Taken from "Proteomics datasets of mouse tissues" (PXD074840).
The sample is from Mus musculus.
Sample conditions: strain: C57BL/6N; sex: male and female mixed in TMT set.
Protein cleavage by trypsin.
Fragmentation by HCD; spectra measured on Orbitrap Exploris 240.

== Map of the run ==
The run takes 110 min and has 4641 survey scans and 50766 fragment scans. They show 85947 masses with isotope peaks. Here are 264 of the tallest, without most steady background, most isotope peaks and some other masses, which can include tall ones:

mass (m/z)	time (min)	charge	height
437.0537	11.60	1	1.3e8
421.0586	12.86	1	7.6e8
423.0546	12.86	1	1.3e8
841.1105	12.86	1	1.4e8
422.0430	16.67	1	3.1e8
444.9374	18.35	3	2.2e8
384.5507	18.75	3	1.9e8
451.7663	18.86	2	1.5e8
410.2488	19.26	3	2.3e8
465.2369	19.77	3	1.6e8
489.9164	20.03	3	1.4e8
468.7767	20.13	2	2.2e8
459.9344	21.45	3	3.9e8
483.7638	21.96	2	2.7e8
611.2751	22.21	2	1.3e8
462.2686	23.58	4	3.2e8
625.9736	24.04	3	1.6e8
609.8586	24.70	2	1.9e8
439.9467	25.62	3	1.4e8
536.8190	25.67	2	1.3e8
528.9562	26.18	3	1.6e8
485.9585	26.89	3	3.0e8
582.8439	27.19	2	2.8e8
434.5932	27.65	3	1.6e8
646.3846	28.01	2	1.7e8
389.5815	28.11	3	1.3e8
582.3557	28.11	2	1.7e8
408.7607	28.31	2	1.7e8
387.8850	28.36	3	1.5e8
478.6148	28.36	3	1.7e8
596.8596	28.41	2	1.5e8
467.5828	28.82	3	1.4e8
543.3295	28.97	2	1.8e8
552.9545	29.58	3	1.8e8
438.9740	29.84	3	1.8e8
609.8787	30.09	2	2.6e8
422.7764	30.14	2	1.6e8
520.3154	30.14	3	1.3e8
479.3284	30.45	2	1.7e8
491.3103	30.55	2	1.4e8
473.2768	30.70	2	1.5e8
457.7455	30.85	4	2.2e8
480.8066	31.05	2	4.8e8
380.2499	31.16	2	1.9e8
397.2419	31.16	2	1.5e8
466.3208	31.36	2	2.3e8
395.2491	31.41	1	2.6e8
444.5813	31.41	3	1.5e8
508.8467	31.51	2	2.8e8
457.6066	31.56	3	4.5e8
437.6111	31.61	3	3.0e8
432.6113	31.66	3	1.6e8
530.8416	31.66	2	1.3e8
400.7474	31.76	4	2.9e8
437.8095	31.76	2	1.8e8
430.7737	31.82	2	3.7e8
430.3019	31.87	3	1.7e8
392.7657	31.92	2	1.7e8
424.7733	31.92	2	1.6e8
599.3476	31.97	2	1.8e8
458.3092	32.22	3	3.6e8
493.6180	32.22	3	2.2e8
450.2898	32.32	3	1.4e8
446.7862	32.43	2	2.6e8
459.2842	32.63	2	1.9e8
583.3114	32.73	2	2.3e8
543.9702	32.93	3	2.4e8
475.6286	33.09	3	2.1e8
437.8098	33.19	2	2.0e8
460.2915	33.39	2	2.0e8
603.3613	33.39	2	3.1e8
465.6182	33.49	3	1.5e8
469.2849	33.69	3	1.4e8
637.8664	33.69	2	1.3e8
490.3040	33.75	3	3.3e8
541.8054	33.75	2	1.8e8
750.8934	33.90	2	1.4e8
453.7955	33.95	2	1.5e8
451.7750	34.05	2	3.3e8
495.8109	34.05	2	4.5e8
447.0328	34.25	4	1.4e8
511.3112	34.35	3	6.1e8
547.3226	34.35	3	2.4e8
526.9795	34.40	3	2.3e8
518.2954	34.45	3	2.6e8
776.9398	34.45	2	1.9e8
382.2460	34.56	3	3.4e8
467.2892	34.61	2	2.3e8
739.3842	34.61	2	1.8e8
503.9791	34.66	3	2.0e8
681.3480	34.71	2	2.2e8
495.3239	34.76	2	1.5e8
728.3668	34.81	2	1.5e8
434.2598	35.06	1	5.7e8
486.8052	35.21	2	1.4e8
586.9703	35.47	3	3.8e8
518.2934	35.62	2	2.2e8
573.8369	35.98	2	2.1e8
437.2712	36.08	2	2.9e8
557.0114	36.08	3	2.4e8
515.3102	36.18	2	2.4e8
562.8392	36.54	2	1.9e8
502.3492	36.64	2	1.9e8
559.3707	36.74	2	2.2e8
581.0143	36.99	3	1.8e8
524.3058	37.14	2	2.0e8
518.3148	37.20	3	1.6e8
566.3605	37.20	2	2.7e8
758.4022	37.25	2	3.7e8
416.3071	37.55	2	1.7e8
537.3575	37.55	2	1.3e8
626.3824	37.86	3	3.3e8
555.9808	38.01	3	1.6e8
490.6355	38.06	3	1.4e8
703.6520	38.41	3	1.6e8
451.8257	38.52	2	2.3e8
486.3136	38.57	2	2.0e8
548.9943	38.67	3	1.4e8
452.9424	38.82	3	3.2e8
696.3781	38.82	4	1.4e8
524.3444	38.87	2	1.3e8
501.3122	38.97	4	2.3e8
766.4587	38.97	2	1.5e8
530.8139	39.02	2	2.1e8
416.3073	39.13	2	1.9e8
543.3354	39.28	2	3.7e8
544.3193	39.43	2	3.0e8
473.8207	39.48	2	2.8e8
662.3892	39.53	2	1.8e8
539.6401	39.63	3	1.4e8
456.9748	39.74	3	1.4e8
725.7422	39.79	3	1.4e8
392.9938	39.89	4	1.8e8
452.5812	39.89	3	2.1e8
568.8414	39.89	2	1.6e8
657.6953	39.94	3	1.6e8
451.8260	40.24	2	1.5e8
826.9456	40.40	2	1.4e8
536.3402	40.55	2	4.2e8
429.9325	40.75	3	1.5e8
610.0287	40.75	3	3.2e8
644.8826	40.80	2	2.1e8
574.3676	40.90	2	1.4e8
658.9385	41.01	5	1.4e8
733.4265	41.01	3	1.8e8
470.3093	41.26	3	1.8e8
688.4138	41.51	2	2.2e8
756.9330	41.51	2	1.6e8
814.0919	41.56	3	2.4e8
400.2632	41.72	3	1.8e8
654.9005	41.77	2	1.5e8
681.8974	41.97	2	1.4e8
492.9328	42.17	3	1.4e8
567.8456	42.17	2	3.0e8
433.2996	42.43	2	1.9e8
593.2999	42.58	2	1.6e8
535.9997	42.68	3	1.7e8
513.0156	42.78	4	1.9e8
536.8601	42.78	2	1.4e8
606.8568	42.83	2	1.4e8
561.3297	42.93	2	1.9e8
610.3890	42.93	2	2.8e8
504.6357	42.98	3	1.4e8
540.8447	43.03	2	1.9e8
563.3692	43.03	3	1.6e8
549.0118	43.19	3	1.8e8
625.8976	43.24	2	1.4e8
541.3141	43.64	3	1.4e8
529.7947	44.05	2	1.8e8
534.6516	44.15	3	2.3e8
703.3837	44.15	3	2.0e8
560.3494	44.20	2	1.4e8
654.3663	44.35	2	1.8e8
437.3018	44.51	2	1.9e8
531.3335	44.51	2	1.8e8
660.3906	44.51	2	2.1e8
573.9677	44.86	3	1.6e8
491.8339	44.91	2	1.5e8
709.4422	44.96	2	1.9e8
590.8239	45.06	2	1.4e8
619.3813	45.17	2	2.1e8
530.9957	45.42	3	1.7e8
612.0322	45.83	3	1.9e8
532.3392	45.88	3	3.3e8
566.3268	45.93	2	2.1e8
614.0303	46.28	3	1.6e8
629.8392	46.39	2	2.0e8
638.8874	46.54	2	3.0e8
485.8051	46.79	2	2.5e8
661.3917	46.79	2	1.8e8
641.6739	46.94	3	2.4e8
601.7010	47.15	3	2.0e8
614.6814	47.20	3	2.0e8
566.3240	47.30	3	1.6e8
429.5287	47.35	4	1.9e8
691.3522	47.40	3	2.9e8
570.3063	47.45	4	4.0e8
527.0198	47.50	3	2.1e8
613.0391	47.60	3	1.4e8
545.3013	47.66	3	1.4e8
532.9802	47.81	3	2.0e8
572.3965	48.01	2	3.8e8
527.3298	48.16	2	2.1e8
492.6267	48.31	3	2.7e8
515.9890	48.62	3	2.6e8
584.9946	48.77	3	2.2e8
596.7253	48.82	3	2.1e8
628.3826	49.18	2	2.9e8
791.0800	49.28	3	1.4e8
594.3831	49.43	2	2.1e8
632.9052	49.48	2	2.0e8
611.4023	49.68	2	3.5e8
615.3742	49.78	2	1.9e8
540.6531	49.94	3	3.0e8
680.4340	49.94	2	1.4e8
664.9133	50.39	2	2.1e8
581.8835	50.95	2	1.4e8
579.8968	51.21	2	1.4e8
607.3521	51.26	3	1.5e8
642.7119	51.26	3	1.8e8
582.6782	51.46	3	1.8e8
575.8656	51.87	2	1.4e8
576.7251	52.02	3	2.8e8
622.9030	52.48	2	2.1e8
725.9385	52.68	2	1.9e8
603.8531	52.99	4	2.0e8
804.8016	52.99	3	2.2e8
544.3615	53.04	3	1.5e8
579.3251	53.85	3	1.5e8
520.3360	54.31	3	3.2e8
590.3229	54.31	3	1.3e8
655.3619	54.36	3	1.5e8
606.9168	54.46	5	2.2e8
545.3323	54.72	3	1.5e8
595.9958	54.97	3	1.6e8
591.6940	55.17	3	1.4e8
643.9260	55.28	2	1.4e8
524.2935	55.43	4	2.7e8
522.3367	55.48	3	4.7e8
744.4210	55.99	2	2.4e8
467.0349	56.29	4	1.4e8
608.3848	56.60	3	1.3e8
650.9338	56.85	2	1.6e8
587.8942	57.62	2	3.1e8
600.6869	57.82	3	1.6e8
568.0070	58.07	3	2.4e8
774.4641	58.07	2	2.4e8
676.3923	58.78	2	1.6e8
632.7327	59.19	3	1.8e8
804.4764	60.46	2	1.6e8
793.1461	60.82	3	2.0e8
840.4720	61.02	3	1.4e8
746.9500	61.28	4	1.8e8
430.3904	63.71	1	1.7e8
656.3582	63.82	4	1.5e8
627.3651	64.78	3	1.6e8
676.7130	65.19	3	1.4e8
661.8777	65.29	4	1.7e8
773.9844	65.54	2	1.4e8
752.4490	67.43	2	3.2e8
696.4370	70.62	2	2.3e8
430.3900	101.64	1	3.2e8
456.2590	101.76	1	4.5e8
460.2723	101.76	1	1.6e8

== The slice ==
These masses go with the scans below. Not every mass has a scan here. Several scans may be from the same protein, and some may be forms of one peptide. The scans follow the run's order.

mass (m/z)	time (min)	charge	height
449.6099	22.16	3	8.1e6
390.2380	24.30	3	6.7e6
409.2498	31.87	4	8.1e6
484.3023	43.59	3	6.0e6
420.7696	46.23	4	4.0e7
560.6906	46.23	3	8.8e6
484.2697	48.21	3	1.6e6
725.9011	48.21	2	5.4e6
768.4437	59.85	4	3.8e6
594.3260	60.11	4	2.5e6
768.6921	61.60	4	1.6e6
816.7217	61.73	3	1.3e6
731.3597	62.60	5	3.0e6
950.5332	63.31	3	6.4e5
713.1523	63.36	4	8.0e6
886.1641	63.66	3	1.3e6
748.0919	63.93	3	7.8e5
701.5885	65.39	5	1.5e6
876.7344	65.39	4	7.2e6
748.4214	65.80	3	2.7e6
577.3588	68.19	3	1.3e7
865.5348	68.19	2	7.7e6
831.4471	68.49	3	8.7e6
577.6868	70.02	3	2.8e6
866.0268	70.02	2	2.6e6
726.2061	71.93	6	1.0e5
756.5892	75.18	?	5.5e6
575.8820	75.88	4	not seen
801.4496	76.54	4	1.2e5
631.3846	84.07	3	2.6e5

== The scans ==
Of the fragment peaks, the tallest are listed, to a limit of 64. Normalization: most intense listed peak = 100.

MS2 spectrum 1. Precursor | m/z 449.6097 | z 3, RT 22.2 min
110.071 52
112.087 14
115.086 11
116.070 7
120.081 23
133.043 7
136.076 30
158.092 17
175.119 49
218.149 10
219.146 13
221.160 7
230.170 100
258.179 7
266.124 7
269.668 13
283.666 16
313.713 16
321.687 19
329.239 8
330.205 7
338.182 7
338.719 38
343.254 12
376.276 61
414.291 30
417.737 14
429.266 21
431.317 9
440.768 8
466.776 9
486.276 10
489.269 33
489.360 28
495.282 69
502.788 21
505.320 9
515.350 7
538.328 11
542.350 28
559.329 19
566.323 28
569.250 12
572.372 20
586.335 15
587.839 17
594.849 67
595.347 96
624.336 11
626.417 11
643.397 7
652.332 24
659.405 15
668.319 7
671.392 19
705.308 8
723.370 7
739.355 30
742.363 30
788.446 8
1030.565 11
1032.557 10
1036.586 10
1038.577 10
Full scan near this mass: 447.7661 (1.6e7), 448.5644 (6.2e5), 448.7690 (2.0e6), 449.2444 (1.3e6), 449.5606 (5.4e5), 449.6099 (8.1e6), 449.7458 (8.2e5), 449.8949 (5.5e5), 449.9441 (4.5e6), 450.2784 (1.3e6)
Best candidate: [TMT6plex]-LAQESGRK[TMT6plex] - high, 99%
Protein: Isocitrate dehydrogenase [NAD] subunit gamma 1, mitochondrial (Idh3g, P70404)
Peak labels: Imm-R-NH3 (112.087) | cleaved tag (230.170) | y2-NH3^2+ (258.179) | y4-NH3^2+ (330.205) | y4^2+ (338.719) | b1 (343.254) | y1 (376.276) | b2 (414.291) | b7^2+ (486.276) | y7^2+ (502.788) | y2-NH3 (515.350) | b3 (542.350) | y3-NH3 (572.372) | a4 (643.397) | y4-NH3 (659.405) | b4 (671.392) | y5-NH3 (788.446)

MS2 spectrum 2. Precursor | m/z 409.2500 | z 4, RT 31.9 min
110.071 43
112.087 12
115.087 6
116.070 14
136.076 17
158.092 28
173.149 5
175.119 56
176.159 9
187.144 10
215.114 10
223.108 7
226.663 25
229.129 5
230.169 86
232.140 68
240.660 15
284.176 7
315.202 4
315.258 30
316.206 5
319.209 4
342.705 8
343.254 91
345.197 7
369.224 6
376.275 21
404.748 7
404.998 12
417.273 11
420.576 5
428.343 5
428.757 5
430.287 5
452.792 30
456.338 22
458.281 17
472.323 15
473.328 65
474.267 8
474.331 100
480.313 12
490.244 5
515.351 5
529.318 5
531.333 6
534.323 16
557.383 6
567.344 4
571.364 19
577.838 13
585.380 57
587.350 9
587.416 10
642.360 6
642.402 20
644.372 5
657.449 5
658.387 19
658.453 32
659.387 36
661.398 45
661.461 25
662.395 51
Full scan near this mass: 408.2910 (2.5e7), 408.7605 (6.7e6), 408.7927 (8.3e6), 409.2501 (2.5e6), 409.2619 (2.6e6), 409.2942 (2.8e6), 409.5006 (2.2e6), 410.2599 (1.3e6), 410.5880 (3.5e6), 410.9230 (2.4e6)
Best candidate: [TMT6plex]-LHSYATSIRK[TMT6plex] - high, 99%
Protein: Isocitrate dehydrogenase [NAD] subunit gamma 1, mitochondrial (Idh3g, P70404)
Peak labels: Imm-H (110.071) | Imm-R-NH3 (112.087) | Imm-Y (136.076) | cleaved tag (230.169) | b2^2+ (240.660) | b3^2+ (284.176) | a1 (315.258) | b1 (343.254) | y1 (376.275) | precursor-H2O^4+ (404.748) | precursor-H2O^4+ M+1 (404.998) | y5^2+ (417.273) | y6^2+ (452.792) | b2 (480.313) | y2-NH3 (515.351) | y7^2+ (534.323) | b3 (567.344) | y8^2+ (577.838)

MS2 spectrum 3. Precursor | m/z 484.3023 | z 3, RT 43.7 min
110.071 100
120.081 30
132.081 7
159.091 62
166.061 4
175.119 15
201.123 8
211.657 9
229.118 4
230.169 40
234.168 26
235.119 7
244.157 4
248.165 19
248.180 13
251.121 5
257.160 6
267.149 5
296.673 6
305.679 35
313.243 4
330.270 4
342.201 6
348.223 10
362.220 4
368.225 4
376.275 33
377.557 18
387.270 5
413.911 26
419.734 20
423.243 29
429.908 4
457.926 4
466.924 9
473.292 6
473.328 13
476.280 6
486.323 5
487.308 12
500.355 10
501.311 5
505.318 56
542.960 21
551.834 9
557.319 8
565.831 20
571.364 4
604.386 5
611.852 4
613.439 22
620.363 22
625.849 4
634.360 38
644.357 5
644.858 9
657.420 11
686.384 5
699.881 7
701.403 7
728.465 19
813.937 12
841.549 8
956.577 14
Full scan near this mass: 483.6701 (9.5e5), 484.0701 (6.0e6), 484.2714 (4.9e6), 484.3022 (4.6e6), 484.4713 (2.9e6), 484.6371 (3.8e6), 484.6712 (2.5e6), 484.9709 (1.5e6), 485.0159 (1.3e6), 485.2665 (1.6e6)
Best candidate: HK[TMT6plex]DIDILIVR - high, 99%
Protein: Isocitrate dehydrogenase [NAD] subunit gamma 1, mitochondrial (Idh3g, P70404)
Peak labels: Imm-H (110.071) | y1 (175.119) | cleaved tag (230.169) | b2^2+ (248.165) | y2-NH3 (257.160) | b3-H2O^2+ (296.673) | b3^2+ (305.679) | int(IDI) (342.201) | b4^2+ (362.220) | y3 (387.270) | b5^2+ (419.734) | b6^2+ (476.280) | y4 (500.355) | y5 (613.439) | y9^2+ (657.420) | int(K[TMT6plex]DID) (701.403) | y6 (728.465) | y7 (841.549) | y8 (956.577)

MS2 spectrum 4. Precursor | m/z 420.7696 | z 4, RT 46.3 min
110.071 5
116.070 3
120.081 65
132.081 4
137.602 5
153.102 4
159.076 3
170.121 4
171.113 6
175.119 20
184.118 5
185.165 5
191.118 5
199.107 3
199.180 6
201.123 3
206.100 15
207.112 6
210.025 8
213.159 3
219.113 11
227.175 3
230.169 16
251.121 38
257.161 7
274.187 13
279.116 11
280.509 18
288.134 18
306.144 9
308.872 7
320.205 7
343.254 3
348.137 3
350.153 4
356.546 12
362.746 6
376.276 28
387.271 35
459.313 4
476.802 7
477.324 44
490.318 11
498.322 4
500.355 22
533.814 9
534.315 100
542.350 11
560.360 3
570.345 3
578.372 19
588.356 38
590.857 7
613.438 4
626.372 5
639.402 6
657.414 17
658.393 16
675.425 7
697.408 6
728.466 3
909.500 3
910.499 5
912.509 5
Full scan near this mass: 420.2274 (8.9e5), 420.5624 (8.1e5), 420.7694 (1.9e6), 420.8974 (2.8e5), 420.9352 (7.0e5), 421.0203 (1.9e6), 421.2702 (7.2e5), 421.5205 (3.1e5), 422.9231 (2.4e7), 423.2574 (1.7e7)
Compared with scan 3, this peptide measures about 229.16 Da heavier. Recurring here: scan 3's y1, y3, y4, y5, y6 and y9^2+. Moved by the same mass, divided by the ion's charge: scan 3's b2^2+ to 362.746, b4^2+ to 476.802, b5^2+ to 534.315, b6^2+ to 590.857.
Best candidate: [TMT6plex]-HK[TMT6plex]DIDILIVR - high, 99%
Protein: Isocitrate dehydrogenase [NAD] subunit gamma 1, mitochondrial (Idh3g, P70404)
Peak labels: Imm-H (110.071) | y1 (175.119) | b1^2+ (184.118) | cleaved tag (230.169) | y2-NH3 (257.161) | y2 (274.187) | b3^3+ (280.509) | b5^3+ (356.546) | b2^2+ (362.746) | y3 (387.271) | b4^2+ (476.802) | y4 (500.355) | b5^2+ (534.315) | b6^2+ (590.857) | y5 (613.438) | y9^2+ (657.414) | y6 (728.466)

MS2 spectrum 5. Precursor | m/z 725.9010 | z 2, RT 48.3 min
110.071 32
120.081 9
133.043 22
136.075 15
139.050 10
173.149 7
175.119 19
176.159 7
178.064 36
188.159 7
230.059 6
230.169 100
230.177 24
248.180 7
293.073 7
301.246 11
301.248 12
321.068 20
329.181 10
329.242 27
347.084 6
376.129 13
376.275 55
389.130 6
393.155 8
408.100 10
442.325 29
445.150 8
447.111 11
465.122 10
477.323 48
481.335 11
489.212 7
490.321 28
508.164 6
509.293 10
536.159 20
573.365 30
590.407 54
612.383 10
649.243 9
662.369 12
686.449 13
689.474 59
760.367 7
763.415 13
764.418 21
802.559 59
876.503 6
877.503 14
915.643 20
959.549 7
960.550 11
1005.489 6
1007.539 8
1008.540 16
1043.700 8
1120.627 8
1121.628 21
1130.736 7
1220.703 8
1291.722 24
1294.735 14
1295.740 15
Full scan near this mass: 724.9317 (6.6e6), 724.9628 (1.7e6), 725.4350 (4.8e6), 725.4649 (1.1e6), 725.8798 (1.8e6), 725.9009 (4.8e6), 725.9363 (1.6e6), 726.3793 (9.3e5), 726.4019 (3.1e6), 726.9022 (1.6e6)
Best candidate: C[Carbamidomethyl]C[Carbamidomethyl]SGAIIVLTK[TMT6plex] - high, 99%
Protein: Pyruvate kinase PKM (Pkm, P52480)
Peak labels: a1 (133.043) | cleaved tag (230.169) | a2 (293.073) | b2 (321.068) | int(SGAI) (329.181) | int(C[Carbamidomethyl]SGA) (376.129) | y1 (376.275) | b3 (408.100) | b4-H2O (447.111) | b4 (465.122) | y2 (477.323) | a5 (508.164) | b5 (536.159) | y3 (590.407) | b6 (649.243) | y4 (689.474) | y5 (802.559) | y6 (915.643) | y8 (1043.700) | y9 (1130.736)

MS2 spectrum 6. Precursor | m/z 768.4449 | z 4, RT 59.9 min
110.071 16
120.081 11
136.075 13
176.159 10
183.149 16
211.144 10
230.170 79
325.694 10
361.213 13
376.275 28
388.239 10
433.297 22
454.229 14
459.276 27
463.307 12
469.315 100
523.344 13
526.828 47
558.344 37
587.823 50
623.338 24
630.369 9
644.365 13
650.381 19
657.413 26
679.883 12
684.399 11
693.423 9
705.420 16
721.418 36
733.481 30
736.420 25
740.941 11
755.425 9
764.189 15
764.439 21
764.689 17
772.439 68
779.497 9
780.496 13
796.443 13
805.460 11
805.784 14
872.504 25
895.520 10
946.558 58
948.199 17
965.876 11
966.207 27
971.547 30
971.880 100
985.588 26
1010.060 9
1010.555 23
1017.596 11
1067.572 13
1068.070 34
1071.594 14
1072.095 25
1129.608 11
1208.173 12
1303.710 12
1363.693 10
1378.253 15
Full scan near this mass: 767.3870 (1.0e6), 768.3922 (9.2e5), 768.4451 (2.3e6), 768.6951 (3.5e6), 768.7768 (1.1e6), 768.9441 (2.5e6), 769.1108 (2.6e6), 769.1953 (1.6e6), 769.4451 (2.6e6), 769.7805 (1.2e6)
Best candidate: [TMT6plex]-GTAVVNGEFK[TMT6plex]ELSLDDFK[TMT6plex]GK[TMT6plex] - high, 99%
Protein: Thioredoxin-dependent peroxide reductase, mitochondrial (Prdx3, P20108)
Peak labels: Imm-F (120.081) | cleaved tag (230.170) | y1 (376.275) | b2 (388.239) | y2 (433.297) | b3 (459.276) | y4^2+ (469.315) | y5^2+ (526.828) | b4 (558.344) | b5 (657.413) | y8^2+ (684.399) | y12^3+ (705.420) | y9^2+ (740.941) | precursor-NH3^4+ (764.189) | precursor-NH3^4+ M+1 (764.439) | precursor-NH3^4+ M+2 (764.689) | y10^2+ (805.460) | b15^2+ (1010.060) | b16^2+ (1067.572)

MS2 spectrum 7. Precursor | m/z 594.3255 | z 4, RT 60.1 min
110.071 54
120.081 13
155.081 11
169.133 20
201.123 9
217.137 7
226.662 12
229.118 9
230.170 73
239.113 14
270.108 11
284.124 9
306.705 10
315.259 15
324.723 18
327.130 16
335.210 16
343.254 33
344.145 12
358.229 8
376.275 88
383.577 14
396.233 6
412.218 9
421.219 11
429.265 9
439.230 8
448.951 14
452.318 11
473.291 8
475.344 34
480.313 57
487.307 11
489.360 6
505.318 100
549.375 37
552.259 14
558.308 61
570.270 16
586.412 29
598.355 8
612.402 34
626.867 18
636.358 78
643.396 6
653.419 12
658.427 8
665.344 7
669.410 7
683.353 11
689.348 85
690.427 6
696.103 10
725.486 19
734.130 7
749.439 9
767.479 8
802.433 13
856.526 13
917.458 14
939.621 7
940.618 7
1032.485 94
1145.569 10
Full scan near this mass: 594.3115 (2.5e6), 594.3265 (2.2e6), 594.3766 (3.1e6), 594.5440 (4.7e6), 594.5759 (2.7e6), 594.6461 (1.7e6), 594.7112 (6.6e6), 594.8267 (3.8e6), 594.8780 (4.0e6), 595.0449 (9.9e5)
Best candidate: HTVTMIPGDGIGPELMLHVK[TMT6plex] - high, 99%
Protein: Isocitrate dehydrogenase [NAD] subunit gamma 1, mitochondrial (Idh3g, P70404)
Peak labels: Imm-H (110.071) | cleaved tag (230.170) | b2 (239.113) | int(PGD) (270.108) | int(GPE) (284.124) | y3^2+ (306.705) | int(PGDG) (327.130) | y1 (376.275) | b4-H2O (421.219) | b4 (439.230) | y2 (475.344) | b5-H2O (552.259) | b5 (570.270) | y8^2+ (598.355) | y3 (612.402) | y9^2+ (626.867) | b6-H2O (665.344) | b6 (683.353) | y4 (725.486) | y5 (856.526)

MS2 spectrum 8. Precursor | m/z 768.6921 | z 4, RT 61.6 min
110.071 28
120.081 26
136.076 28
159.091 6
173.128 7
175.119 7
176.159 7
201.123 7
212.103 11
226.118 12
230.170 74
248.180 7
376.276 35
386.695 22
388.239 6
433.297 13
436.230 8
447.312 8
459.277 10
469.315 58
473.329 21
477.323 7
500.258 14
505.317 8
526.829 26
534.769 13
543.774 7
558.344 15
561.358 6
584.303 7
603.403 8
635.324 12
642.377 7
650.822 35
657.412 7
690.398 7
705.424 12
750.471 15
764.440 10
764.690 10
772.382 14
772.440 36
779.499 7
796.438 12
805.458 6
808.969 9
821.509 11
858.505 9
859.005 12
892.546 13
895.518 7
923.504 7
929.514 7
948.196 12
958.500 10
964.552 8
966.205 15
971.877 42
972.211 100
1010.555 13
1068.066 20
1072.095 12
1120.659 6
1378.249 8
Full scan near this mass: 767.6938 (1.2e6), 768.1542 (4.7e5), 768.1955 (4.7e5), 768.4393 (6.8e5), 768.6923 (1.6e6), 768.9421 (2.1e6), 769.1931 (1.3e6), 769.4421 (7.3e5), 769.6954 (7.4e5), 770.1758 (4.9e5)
Compared with scan 6, this peptide measures about 0.99 Da heavier. The peaks in common include that scan's b4, b5, y1, y2, y4^2+, y5^2+, y10^2+ and y12^3+. Shifted by that mass, divided by the ion's charge: that scan's b15^2+ to 1010.555, b16^2+ to 1068.066.
Best candidate: [TMT6plex]-GTAVVN[Deamidated]GEFK[TMT6plex]ELSLDDFK[TMT6plex]GK[TMT6plex] - high, 99%
Protein: Thioredoxin-dependent peroxide reductase, mitochondrial (Prdx3, P20108)
Peak labels: Imm-F (120.081) | cleaved tag (230.170) | y1 (376.276) | b2 (388.239) | y2 (433.297) | b3 (459.277) | y4^2+ (469.315) | y5^2+ (526.829) | b4 (558.344) | b5 (657.412) | y12^3+ (705.424) | precursor-NH3^4+ (764.440) | precursor-NH3^4+ M+1 (764.690) | b6 (772.440) | b11^2+ (796.438) | y10^2+ (805.458) | b8 (958.500) | b15^2+ (1010.555) | b16^2+ (1068.066)

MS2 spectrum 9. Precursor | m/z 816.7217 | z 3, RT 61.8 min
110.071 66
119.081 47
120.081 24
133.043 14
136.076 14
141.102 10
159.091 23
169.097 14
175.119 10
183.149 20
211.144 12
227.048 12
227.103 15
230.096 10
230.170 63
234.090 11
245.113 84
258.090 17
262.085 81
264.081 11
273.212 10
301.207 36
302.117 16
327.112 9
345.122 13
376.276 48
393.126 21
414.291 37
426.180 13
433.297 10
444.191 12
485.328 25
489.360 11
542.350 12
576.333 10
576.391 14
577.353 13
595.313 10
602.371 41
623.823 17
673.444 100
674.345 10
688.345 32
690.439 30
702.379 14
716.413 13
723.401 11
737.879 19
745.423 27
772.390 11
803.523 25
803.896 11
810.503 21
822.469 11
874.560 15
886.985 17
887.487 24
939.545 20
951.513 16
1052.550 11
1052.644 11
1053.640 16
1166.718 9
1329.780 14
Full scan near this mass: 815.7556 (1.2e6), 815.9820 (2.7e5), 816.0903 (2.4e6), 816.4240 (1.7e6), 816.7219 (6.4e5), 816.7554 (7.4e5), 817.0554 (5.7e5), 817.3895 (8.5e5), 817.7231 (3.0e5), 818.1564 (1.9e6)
Best candidate: [TMT6plex]-AFQFVETHGEVC[Carbamidomethyl]PANWTPE - high, 99%
Protein: Thioredoxin-dependent peroxide reductase, mitochondrial (Prdx3, P20108)
Peak labels: Imm-H (110.071) | Imm-F (120.081) | Imm-C(cam) (133.043) | Imm-W (159.091) | y2-H2O (227.103) | cleaved tag (230.170) | y2 (245.113) | a1 (273.212) | b1 (301.207) | b3 (576.333) | b8^2+ (595.313) | b9^2+ (623.823) | b10^2+ (688.345) | b4 (723.401) | b11^2+ (737.879) | b5 (822.469) | b6 (951.513) | b7 (1052.550)

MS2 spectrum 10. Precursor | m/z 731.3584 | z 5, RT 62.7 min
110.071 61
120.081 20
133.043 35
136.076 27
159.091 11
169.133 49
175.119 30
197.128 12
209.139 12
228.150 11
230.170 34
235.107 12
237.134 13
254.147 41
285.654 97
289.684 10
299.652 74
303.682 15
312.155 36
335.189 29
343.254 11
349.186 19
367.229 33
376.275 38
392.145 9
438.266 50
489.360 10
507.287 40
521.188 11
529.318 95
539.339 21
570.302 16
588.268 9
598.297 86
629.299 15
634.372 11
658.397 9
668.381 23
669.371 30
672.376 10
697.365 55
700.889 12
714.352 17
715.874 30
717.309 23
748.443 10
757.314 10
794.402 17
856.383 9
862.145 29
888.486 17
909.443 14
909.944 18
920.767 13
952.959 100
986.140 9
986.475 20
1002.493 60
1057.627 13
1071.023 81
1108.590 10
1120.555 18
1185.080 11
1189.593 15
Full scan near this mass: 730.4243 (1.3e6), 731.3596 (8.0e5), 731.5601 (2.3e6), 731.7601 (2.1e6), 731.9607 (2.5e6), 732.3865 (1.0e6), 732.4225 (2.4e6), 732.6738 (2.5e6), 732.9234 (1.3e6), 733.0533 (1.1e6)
Best candidate: [TMT6plex]-HAC[Carbamidomethyl]VPVDFEEVHVSSNADEEDIRNAIMAIR - fairly high, 90%
Protein: Isocitrate dehydrogenase [NAD] subunit gamma 1, mitochondrial (Idh3g, P70404)
Peak labels: Imm-H (110.071) | Imm-F (120.081) | Imm-C(cam) (133.043) | int(VP-CO) (169.133) | y1 (175.119) | int(VP) (197.128) | int(VH-CO) (209.139) | cleaved tag (230.170) | int(VH) (237.134) | b3^2+ (299.652) | int(PVD) (312.155) | b4^2+ (349.186) | b1 (367.229) | int(DFE) (392.145) | b2 (438.266) | int(DFEE) (521.188) | y9^2+ (529.318) | a3 (570.302) | int(PVDFE) (588.268) | b3 (598.297) | a4 (669.371) | b4 (697.365) | y19^3+ (714.352) | y12^2+ (715.874) | int(PVDFEE) (717.309) | y16^2+ (909.443) | y16^2+ M+1 (909.944) | y24^3+ (920.767) | y17^2+ (952.959) | y26^3+ (986.140) | y26^3+ M+1 (986.475) | y18^2+ (1002.493) | y9 (1057.627) | y19^2+ (1071.023) | y20^2+ (1120.555) | y21^2+ (1185.080)

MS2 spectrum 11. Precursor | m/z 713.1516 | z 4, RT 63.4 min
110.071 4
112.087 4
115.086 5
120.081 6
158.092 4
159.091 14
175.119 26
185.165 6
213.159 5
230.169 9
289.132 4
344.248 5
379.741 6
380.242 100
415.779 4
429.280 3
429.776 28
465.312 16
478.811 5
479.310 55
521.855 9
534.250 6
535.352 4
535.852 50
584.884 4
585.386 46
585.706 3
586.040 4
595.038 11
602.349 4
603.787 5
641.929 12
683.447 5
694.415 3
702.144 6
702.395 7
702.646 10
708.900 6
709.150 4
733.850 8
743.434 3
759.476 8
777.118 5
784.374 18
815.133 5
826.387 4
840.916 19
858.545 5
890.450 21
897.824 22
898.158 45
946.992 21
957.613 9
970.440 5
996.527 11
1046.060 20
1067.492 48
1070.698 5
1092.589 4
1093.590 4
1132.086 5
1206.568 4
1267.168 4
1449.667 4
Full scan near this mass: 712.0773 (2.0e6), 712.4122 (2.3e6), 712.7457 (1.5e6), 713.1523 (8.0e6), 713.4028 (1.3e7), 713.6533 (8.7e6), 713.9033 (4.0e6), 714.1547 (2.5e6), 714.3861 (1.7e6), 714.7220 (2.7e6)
Best candidate: [TMT6plex]-K[TMT6plex]GDVVIVLTGWRPGSGFTNTMR - high, 99%
Protein: Pyruvate kinase PKM (Pkm, P52480)
Peak labels: Imm-R-NH3 (112.087) | Imm-F (120.081) | y1-NH3 (158.092) | Imm-W (159.091) | y1 (175.119) | int(VI-CO) (185.165) | int(VI) (213.159) | cleaved tag (230.169) | y2-NH3 (289.132) | b3^2+ (380.242) | b4^2+ (429.776) | b5^2+ (479.310) | y10^2+ (534.250) | b6^2+ (535.852) | b7^2+ (585.386) | b12^3+ (595.038) | y11-NH3^2+ (603.787) | b8^2+ (641.929) | b9-H2O^2+ (683.447) | b16^3+ (694.415) | precursor-NH3^4+ (708.900) | precursor-NH3^4+ M+1 (709.150) | y13^2+ (733.850) | b17^3+ (743.434) | b3 (759.476) | b18^3+ (777.118) | y14^2+ (784.374) | b19^3+ (815.133) | y7 (826.387) | y15^2+ (840.916) | b4 (858.545) | y16^2+ (890.450) | y17^2+ (946.992) | b5 (957.613) | y9 (970.440) | y18^2+ (996.527) | y19^2+ (1046.060) | y10 (1067.492) | b6 (1070.698) | y21^2+ (1132.086) | y11-NH3 (1206.568) | y13-NH3 (1449.667)

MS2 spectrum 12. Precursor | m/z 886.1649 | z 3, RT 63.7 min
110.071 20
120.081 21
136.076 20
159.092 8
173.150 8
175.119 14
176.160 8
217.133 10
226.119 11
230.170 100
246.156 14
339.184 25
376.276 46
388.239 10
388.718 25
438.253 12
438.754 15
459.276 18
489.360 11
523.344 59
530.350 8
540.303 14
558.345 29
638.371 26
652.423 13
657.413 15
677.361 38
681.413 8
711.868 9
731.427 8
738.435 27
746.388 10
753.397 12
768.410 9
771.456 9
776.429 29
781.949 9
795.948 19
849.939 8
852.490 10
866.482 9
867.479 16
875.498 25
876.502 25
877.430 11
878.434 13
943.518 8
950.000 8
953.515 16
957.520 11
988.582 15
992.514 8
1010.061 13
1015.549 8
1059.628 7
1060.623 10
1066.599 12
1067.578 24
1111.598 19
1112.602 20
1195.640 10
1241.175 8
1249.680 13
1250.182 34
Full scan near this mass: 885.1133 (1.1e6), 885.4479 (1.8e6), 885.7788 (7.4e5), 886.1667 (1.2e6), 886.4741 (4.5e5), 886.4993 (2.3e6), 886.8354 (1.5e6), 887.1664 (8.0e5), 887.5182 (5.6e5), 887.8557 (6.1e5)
Relative to scan 6, this peptide measures about 414.28 Da lighter. The peaks in common include scan 6's b2, b3, b4, b5, b15^2+, b16^2+ and y1.
Best candidate: [TMT6plex]-GTAVVNGEFK[TMT6plex]ELSLDDFK[TMT6plex] - high, 99%
Protein: Thioredoxin-dependent peroxide reductase, mitochondrial (Prdx3, P20108)
Peak labels: Imm-F (120.081) | cleaved tag (230.170) | y1 (376.276) | b2 (388.239) | b3 (459.276) | y2 (523.344) | a4 (530.350) | b4 (558.345) | y3 (638.371) | b5 (657.413) | b10^2+ (731.427) | y4 (753.397) | b6 (771.456) | b11^2+ (795.948) | b12^2+ (852.490) | y5 (866.482) | y12^2+ (943.518) | y6 (953.515) | b8 (957.520) | b15^2+ (1010.061) | y7 (1066.599) | b16^2+ (1067.578) | y8 (1195.640)
Further peaks fit a co-eluting peptide: [TMT6plex]-YFHVVIAGPQDSPFEGGTFK[TMT6plex] [z=3] - b2 (540.303) | b3 (677.361) | y4 (681.413) | y5 (738.435) | b4 (776.429) | y6 (867.479) | b5 (875.498) | b6 (988.582) | y8 (1111.598)

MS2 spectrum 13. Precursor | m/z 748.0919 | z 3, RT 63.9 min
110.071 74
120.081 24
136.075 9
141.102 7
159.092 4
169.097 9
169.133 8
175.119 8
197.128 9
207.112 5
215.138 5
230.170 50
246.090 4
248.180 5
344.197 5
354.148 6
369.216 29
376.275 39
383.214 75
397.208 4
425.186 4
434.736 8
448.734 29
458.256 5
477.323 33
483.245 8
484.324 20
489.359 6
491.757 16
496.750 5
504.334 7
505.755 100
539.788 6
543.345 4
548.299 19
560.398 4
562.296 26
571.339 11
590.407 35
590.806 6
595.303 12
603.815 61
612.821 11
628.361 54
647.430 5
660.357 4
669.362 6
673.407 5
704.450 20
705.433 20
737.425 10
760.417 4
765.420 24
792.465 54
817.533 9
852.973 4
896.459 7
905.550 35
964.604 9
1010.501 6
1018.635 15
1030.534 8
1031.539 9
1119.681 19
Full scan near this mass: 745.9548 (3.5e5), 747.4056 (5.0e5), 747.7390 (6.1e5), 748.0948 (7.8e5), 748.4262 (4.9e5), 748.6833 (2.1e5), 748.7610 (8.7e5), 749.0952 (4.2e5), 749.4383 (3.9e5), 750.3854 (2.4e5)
Best candidate: [TMT6plex]-NGGLGHMNITLLSDITK[TMT6plex] - high, 99%
Protein: Thioredoxin-dependent peroxide reductase, mitochondrial (Prdx3, P20108)
Peak labels: Imm-H (110.071) | int(IT-H2O) (197.128) | int(IT) (215.138) | cleaved tag (230.170) | int(MN) (246.090) | y1 (376.275) | b6^2+ (383.214) | b7^2+ (448.734) | b3 (458.256) | y2 (477.323) | b8-H2O^2+ (496.750) | b8^2+ (505.755) | a4 (543.345) | b9^2+ (562.296) | b4 (571.339) | y3 (590.407) | b10-H2O^2+ (603.815) | b10^2+ (612.821) | b5 (628.361) | b11-H2O^2+ (660.357) | b11^2+ (669.362) | y4 (705.433) | a6 (737.425) | b13-H2O^2+ (760.417) | b6 (765.420) | y5 (792.465) | b7 (896.459) | y6 (905.550) | b8 (1010.501) | y7 (1018.635) | y8 (1119.681)

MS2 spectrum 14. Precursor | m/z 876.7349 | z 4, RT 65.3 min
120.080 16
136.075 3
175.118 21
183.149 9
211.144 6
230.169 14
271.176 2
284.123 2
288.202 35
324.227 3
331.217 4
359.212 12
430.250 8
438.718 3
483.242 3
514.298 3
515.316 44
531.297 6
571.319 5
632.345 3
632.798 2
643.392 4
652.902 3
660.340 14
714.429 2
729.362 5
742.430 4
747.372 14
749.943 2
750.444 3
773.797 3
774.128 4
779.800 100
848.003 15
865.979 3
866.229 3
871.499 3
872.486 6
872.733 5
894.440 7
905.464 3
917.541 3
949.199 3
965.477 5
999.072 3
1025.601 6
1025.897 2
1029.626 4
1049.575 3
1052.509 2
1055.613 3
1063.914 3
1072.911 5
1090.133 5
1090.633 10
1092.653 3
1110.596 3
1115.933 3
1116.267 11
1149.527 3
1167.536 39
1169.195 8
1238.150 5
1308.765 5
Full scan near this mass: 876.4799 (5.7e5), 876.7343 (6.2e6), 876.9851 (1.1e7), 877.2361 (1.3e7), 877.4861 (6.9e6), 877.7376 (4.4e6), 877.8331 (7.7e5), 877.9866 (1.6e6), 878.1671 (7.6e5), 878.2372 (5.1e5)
Best candidate: [TMT6plex]-EATESFASDPILYRPVAVALDTK[TMT6plex]GPEIR - high, 99%
Protein: Pyruvate kinase PKM (Pkm, P52480)
Peak labels: Imm-F (120.080) | Imm-Y (136.075) | y1 (175.118) | int(PI-CO) (183.149) | int(PI) (211.144) | cleaved tag (230.169) | y2-NH3 (271.176) | int(GPE) (284.123) | y2 (288.202) | int(PIL) (324.227) | a1 (331.217) | b1 (359.212) | b2 (430.250) | y4 (514.298) | y7^2+ (515.316) | b3 (531.297) | y5 (571.319) | a4 (632.345) | int(PILYR) (643.392) | b4 (660.340) | y11^2+ (714.429) | b5-H2O (729.362) | b5 (747.372) | y12^2+ (749.943) | y12^2+ M+1 (750.444) | y19^3+ (779.800) | y14^2+ (848.003) | b6 (894.440) | b14^2+ (905.464) | y15-NH3^2+ (917.541) | b7 (965.477) | y16-NH3^2+ (999.072) | y7 (1029.626) | b8 (1052.509) | y17-NH3^2+ (1055.613) | b26^3+ (1072.911) | b27^3+ (1110.596) | b9-H2O (1149.527) | b9 (1167.536) | y19^2+ (1169.195) | b21^2+ (1238.150)

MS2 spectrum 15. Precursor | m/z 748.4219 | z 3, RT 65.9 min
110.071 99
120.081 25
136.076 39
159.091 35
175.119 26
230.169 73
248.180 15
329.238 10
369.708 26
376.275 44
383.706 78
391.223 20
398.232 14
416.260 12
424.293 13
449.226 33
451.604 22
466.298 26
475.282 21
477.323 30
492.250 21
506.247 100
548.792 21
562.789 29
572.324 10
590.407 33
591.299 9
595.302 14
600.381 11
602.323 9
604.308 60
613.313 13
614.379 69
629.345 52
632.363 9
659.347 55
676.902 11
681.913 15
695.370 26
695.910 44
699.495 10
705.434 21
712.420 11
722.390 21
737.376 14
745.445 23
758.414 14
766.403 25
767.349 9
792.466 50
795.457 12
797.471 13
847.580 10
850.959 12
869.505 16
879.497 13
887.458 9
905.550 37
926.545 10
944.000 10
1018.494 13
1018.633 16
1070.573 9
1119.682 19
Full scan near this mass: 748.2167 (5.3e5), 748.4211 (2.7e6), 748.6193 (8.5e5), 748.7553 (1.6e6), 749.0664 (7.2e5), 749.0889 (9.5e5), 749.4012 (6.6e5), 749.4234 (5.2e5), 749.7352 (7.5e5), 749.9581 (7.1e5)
Relative to scan 13, the neutral mass is about 0.99 Da heavier. The peaks in common include that scan's y1, y2, y3, y4, y5, y6, y7 and y8. Moved by the same mass, divided by the ion's charge: that scan's b4 to 572.324, b5 to 629.345, b6 to 766.403, b6^2+ to 383.706, b7^2+ to 449.226.
Best candidate: [TMT6plex]-N[Deamidated]GGLGHMNITLLSDITK[TMT6plex] - fairly high, 95%
Protein: Thioredoxin-dependent peroxide reductase, mitochondrial (Prdx3, P20108)
Peak labels: Imm-H (110.071) | cleaved tag (230.169) | y1 (376.275) | b6^2+ (383.706) | b7^2+ (449.226) | y2 (477.323) | b8^2+ (506.247) | b9^2+ (562.789) | b4 (572.324) | y3 (590.407) | b10-H2O^2+ (604.308) | b10^2+ (613.313) | b5 (629.345) | y4 (705.434) | b6 (766.403) | y5 (792.466) | y6 (905.550) | y7 (1018.633) | y8 (1119.682)

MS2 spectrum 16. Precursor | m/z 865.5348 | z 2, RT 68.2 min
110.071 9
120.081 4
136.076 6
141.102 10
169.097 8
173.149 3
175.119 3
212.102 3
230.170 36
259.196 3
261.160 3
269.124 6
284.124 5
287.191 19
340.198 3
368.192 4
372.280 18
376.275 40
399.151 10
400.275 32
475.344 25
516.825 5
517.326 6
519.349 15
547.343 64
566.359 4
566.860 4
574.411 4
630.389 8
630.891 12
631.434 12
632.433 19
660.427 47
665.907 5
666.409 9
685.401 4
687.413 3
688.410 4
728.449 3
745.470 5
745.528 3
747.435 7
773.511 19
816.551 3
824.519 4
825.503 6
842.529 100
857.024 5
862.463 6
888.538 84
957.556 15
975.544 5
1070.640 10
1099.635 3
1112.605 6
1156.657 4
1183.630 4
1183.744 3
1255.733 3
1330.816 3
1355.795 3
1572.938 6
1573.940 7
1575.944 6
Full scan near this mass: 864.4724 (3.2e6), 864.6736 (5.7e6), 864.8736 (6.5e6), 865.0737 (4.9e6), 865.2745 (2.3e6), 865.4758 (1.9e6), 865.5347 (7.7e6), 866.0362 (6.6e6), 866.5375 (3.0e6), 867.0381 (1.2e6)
Best candidate: [TMT6plex]-GLFIIDPNGVVK[TMT6plex] - high, 99%
Protein: Thioredoxin-dependent peroxide reductase, mitochondrial (Prdx3, P20108)
Peak labels: Imm-F (120.081) | int(PN) (212.102) | cleaved tag (230.170) | a1 (259.196) | int(LF) (261.160) | int(PNG) (269.124) | b1 (287.191) | int(PNGV) (368.192) | a2 (372.280) | y1 (376.275) | b2 (400.275) | y2 (475.344) | a3 (519.349) | b3 (547.343) | y3 (574.411) | y4 (631.434) | a4 (632.433) | b4 (660.427) | y5-NH3 (728.449) | y5 (745.470) | b5 (773.511) | y6-NH3 (825.503) | y6 (842.529) | precursor-NH3^2+ (857.024) | b6 (888.538) | y7 (957.556) | y8 (1070.640) | b8 (1099.635) | b9 (1156.657) | b10 (1255.733)

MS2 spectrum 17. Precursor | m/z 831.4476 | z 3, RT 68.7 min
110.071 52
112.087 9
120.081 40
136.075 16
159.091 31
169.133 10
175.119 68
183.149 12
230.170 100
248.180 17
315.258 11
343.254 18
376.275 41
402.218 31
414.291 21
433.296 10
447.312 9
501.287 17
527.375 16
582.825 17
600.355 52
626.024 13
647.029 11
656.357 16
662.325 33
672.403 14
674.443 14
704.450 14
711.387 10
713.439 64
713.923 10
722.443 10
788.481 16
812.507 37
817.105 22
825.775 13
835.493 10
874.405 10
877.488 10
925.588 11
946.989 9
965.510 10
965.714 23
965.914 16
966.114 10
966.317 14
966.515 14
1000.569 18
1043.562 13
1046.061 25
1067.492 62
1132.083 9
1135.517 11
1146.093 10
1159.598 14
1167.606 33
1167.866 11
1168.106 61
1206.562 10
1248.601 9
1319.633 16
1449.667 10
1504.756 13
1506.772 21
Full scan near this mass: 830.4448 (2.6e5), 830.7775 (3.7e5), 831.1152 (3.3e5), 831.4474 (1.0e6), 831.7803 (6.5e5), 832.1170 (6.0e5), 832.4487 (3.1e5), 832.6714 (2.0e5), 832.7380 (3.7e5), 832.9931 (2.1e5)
Against scan 11, the neutral mass is about 357.26 Da lighter. Recurring here: scan 11's y1, y10, y17^2+ and y19^2+. Moved by the same mass: that scan's b3 to 402.218 (b2 here), b4 to 501.287 (b3 here), b5 to 600.355 (b4 here), b6 to 713.439 (b5 here).
Best candidate: [TMT6plex]-GDVVIVLTGWRPGSGFTNTMR - fairly high, 90%
Protein: Pyruvate kinase PKM (Pkm, P52480)
Peak labels: Imm-R-NH3 (112.087) | Imm-F (120.081) | Imm-W (159.091) | y1 (175.119) | cleaved tag (230.170) | b2 (402.218) | b3 (501.287) | b4 (600.355) | b5 (713.439) | b6 (812.507) | precursor-NH3^3+ (825.775) | b7 (925.588) | y17^2+ (946.989) | b18^2+ (1043.562) | y19^2+ (1046.061) | y10 (1067.492) | y11-NH3 (1206.562) | y13-NH3 (1449.667)
Further peaks fit a co-eluting peptide: [TMT6plex]-LALFNPDVSWDR [z=2] - b2 (414.291) | b3 (527.375) | y5 (662.325) | b4 (674.443) | b5 (788.481) | y7 (874.405) | b7 (1000.569) | y9 (1135.517) | y10 (1248.601) | y11 (1319.633)

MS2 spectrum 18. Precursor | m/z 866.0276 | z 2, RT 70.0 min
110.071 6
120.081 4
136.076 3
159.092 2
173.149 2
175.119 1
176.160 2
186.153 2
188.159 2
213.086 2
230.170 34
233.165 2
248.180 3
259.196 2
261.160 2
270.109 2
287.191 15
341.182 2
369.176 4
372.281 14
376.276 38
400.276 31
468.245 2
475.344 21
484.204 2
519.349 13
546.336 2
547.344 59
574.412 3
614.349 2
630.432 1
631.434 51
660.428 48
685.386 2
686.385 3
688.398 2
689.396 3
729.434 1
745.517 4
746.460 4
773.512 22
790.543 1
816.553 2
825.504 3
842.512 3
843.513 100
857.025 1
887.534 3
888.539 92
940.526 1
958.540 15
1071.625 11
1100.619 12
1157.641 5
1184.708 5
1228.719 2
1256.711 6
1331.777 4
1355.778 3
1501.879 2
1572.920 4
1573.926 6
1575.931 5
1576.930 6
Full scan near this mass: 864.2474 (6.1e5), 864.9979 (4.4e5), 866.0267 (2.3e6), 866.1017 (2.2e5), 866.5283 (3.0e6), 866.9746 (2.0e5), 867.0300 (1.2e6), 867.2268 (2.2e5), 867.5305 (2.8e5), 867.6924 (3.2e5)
Relative to scan 16, the neutral mass is about 0.99 Da heavier. Recurring here: scan 16's b3, b4, b5, b6, y1, y2, y3 and y4. Moved by the same mass: that scan's b8 to 1100.619, b9 to 1157.641, b10 to 1256.711, y5 to 746.460, y6 to 843.513.
Best candidate: [TMT6plex]-GLFIIDPN[Deamidated]GVVK[TMT6plex] - high, 99%
Protein: Thioredoxin-dependent peroxide reductase, mitochondrial (Prdx3, P20108)
Peak labels: Imm-F (120.081) | int(DP) (213.086) | cleaved tag (230.170) | int(LF-CO) (233.165) | a1 (259.196) | int(LF) (261.160) | int(PN[Deamidated]G) (270.109) | b1 (287.191) | int(PN[Deamidated]GV) (369.176) | a2 (372.281) | y1 (376.276) | b2 (400.276) | int(PN[Deamidated]GVV) (468.245) | y2 (475.344) | a3 (519.349) | b3 (547.344) | y3 (574.412) | y4 (631.434) | b4 (660.428) | y5-NH3 (729.434) | a5 (745.517) | y5 (746.460) | b5 (773.512) | y6 (843.513) | precursor-H2O^2+ (857.025) | b6 (888.539) | y7-H2O (940.526) | y7 (958.540) | y8 (1071.625) | b8 (1100.619) | b9 (1157.641) | y9 (1184.708) | a10 (1228.719) | b10 (1256.711) | y10 (1331.777) | b11 (1355.778)

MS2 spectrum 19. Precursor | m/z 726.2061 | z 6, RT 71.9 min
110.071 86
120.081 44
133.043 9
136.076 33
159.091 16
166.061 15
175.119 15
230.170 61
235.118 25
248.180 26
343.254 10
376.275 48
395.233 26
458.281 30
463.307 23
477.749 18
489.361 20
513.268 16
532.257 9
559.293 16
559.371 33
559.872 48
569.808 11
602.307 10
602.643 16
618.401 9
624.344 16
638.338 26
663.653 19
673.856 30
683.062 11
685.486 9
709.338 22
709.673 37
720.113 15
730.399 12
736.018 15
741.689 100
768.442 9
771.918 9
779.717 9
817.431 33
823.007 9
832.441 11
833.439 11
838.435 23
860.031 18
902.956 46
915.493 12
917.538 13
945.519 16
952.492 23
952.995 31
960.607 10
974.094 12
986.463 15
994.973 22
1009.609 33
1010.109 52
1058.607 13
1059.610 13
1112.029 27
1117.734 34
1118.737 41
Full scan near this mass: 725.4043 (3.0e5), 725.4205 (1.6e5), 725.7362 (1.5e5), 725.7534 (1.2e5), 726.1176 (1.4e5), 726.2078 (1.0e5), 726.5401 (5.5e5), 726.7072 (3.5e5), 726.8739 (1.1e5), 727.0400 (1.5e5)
Best candidate: [TMT6plex]-MEIVDHALHALTDEVIIPHSGWEREPNEDC[Carbamidomethyl]K[TMT6plex]PR - fairly high, 90%
Protein: Catenin delta-1 (Ctnnd1, P30999)
Peak labels: Imm-H (110.071) | Imm-C(cam) (133.043) | Imm-W (159.091) | y1 (175.119) | cleaved tag (230.170) | int(PH) (235.118) | y4^2+ (395.233) | b6^2+ (477.749) | b7^2+ (513.268) | b13^3+ (559.293) | b8^2+ (569.808) | b14^3+ (602.307) | b14^3+ M+1 (602.643) | b9^2+ (638.338) | y14^3+ (663.653) | b10^2+ (673.856) | y15^3+ (709.338) | y15^3+ M+1 (709.673) | b11^2+ (730.399) | y16^3+ (741.689) | b12-H2O^2+ (771.918) | b5 (817.431) | b13^2+ (838.435) | b14^2+ (902.956) | b15^2+ (952.492) | b15^2+ M+1 (952.995) | y14-NH3^2+ (986.463) | y14^2+ (994.973) | y16^2+ (1112.029)

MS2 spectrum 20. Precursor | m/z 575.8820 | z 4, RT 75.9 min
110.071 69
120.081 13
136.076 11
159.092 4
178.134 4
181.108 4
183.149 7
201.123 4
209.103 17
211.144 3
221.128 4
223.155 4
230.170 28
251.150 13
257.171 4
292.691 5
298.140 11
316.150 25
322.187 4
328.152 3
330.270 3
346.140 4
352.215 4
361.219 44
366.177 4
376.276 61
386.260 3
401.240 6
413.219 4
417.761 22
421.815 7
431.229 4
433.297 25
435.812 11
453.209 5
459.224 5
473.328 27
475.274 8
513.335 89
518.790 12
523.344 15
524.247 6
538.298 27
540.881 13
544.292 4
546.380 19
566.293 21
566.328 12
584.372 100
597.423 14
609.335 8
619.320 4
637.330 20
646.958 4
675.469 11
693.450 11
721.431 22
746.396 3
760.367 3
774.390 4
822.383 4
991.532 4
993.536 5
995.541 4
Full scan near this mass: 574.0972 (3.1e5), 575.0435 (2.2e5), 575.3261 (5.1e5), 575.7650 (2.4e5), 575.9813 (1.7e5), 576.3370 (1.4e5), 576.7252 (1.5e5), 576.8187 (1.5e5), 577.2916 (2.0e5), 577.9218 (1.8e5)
Best candidate: [TMT6plex]-LK[TMT6plex]GIPILVGLLDHPK[TMT6plex] - high, 99%
Protein: Catenin delta-1 (Ctnnd1, P30999)
Peak labels: Imm-H (110.071) | cleaved tag (230.170) | int(LDH) (366.177) | y1 (376.276) | b4^2+ (435.812) | y2 (473.328) | b6^2+ (540.881) | b7^2+ (597.423) | b8^2+ (646.958) | b9^2+ (675.469)

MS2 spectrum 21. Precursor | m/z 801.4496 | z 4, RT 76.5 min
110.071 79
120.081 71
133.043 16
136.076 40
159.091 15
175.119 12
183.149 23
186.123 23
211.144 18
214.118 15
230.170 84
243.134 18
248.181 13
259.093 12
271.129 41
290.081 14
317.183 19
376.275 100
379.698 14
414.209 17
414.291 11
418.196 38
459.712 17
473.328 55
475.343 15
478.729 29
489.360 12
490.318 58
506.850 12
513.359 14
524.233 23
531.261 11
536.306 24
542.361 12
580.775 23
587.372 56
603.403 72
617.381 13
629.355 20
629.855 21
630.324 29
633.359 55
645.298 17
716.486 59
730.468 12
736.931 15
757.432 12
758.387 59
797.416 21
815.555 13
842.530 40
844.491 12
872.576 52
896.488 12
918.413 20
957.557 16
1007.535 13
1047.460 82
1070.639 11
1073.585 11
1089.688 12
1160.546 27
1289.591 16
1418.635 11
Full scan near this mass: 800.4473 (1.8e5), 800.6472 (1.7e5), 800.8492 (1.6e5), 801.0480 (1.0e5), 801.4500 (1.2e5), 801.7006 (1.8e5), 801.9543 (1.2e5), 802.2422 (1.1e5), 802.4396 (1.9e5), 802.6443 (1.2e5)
Best candidate: no reliable match
Several fragments fit a peptide of similar m/z: [TMT6plex]-GDEVQC[Carbamidomethyl]EIEELGVIINK[TMT6plex] [z=3] - y1 (376.275) | y2 (490.318) | b3 (531.261) | y3 (603.403) | y4 (716.486) | b5 (758.387) | y5 (815.555) | y6 (872.576) | b6 (918.413) | b7 (1047.460) | b8 (1160.546) | b9 (1289.591) | b10 (1418.635)

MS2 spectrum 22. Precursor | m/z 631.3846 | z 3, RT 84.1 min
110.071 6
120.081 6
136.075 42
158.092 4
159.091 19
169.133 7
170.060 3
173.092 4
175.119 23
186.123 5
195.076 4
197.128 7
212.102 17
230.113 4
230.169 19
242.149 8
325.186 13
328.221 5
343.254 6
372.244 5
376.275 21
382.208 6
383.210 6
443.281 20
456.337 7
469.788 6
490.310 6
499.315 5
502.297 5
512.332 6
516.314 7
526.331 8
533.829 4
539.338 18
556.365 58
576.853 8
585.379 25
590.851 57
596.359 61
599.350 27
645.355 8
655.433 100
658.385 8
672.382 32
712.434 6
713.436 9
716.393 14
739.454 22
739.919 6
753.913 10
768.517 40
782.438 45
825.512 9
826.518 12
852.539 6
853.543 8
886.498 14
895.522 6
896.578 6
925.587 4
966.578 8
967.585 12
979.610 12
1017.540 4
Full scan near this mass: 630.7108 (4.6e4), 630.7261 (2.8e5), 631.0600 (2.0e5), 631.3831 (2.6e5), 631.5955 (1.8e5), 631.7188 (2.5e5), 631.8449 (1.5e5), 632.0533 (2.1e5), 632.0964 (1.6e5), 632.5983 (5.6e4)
Best candidate: [TMT6plex]-AAALVLQTIWGYK[TMT6plex] - high, 99%
Protein: Catenin delta-1 (Ctnnd1, P30999)
Peak labels: Imm-Y (136.075) | Imm-W (159.091) | int(QT-H2O) (212.102) | int(QT) (230.113) | cleaved tag (230.169) | int(LQ) (242.149) | b2 (372.244) | y1 (376.275) | y4-NH3^2+ (383.210) | b3 (443.281) | y2 (539.338) | b4 (556.365) | y3 (596.359) | b5 (655.433) | b6 (768.517) | y4 (782.438) | y5 (895.522) | b7 (896.578) | b8-H2O (979.610)
Further peaks fit a co-eluting peptide: [TMT6plex]-TK[TMT6plex]YSLEYYMGLAEELVR [z=4] - y1 (175.119) | y4 (516.314) | y5 (645.355) | y6 (716.393) | y8 (886.498) | y9 (1017.540)

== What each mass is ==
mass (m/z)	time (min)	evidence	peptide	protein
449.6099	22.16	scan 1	[TMT6plex]-LAQESGRK[TMT6plex]	Idh3g
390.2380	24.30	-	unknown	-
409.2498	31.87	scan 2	[TMT6plex]-LHSYATSIRK[TMT6plex]	Idh3g
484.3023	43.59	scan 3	HK[TMT6plex]DIDILIVR	Idh3g
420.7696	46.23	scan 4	[TMT6plex]-HK[TMT6plex]DIDILIVR	Idh3g
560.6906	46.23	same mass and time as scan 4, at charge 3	[TMT6plex]-HK[TMT6plex]DIDILIVR	Idh3g
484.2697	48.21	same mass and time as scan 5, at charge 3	C[Carbamidomethyl]C[Carbamidomethyl]SGAIIVLTK[TMT6plex]	Pkm
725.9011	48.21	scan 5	C[Carbamidomethyl]C[Carbamidomethyl]SGAIIVLTK[TMT6plex]	Pkm
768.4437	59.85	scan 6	[TMT6plex]-GTAVVNGEFK[TMT6plex]ELSLDDFK[TMT6plex]GK[TMT6plex]	Prdx3
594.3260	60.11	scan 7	HTVTMIPGDGIGPELMLHVK[TMT6plex]	Idh3g
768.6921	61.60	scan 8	[TMT6plex]-GTAVVN[Deamidated]GEFK[TMT6plex]ELSLDDFK[TMT6plex]GK[TMT6plex]	Prdx3
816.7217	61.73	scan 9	[TMT6plex]-AFQFVETHGEVC[Carbamidomethyl]PANWTPE	Prdx3
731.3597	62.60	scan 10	[TMT6plex]-HAC[Carbamidomethyl]VPVDFEEVHVSSNADEEDIRNAIMAIR	Idh3g
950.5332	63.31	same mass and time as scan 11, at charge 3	[TMT6plex]-K[TMT6plex]GDVVIVLTGWRPGSGFTNTMR	Pkm
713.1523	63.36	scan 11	[TMT6plex]-K[TMT6plex]GDVVIVLTGWRPGSGFTNTMR	Pkm
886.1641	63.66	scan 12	[TMT6plex]-GTAVVNGEFK[TMT6plex]ELSLDDFK[TMT6plex]	Prdx3
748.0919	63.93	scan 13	[TMT6plex]-NGGLGHMNITLLSDITK[TMT6plex]	Prdx3
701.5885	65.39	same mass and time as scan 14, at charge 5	[TMT6plex]-EATESFASDPILYRPVAVALDTK[TMT6plex]GPEIR	Pkm
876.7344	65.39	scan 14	[TMT6plex]-EATESFASDPILYRPVAVALDTK[TMT6plex]GPEIR	Pkm
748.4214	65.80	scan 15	[TMT6plex]-N[Deamidated]GGLGHMNITLLSDITK[TMT6plex]	Prdx3
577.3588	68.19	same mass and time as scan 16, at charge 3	[TMT6plex]-GLFIIDPNGVVK[TMT6plex]	Prdx3
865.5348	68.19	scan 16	[TMT6plex]-GLFIIDPNGVVK[TMT6plex]	Prdx3
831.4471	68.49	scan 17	[TMT6plex]-GDVVIVLTGWRPGSGFTNTMR	Pkm
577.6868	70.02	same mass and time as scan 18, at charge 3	[TMT6plex]-GLFIIDPN[Deamidated]GVVK[TMT6plex]	Prdx3
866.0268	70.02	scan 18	[TMT6plex]-GLFIIDPN[Deamidated]GVVK[TMT6plex]	Prdx3
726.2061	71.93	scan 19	[TMT6plex]-MEIVDHALHALTDEVIIPHSGWEREPNEDC[Carbamidomethyl]K[TMT6plex]PR	Ctnnd1
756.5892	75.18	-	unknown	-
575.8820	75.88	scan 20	[TMT6plex]-LK[TMT6plex]GIPILVGLLDHPK[TMT6plex]	Ctnnd1
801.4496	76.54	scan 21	unknown	-
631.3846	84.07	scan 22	[TMT6plex]-AAALVLQTIWGYK[TMT6plex]	Ctnnd1

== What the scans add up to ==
- Scans 1, 2, 3, 4, 7 and 10: 5 peptides of Isocitrate dehydrogenase [NAD] subunit gamma 1, mitochondrial (Idh3g, P70404). These scans cover residues 55-74, 79-108, 158-167, 207-214 and 341-350 of its 393 residues.
- Scans 5, 11, 14 and 17: 4 peptides of Pyruvate kinase PKM (Pkm, P52480). These scans cover residues 93-120, 423-433 and 505-526 of its 531 residues.
- Scans 6, 8, 9, 12, 13, 15, 16 and 18: 5 peptides of Thioredoxin-dependent peroxide reductase, mitochondrial (Prdx3, P20108). These scans cover residues 75-94, 151-167, 186-197 and 219-237 of its 257 residues.
- Scans 19, 20 and 22: 3 peptides of Catenin delta-1 (Ctnnd1, P30999). These scans cover residues 407-421, 487-519 and 821-833 of its 938 residues.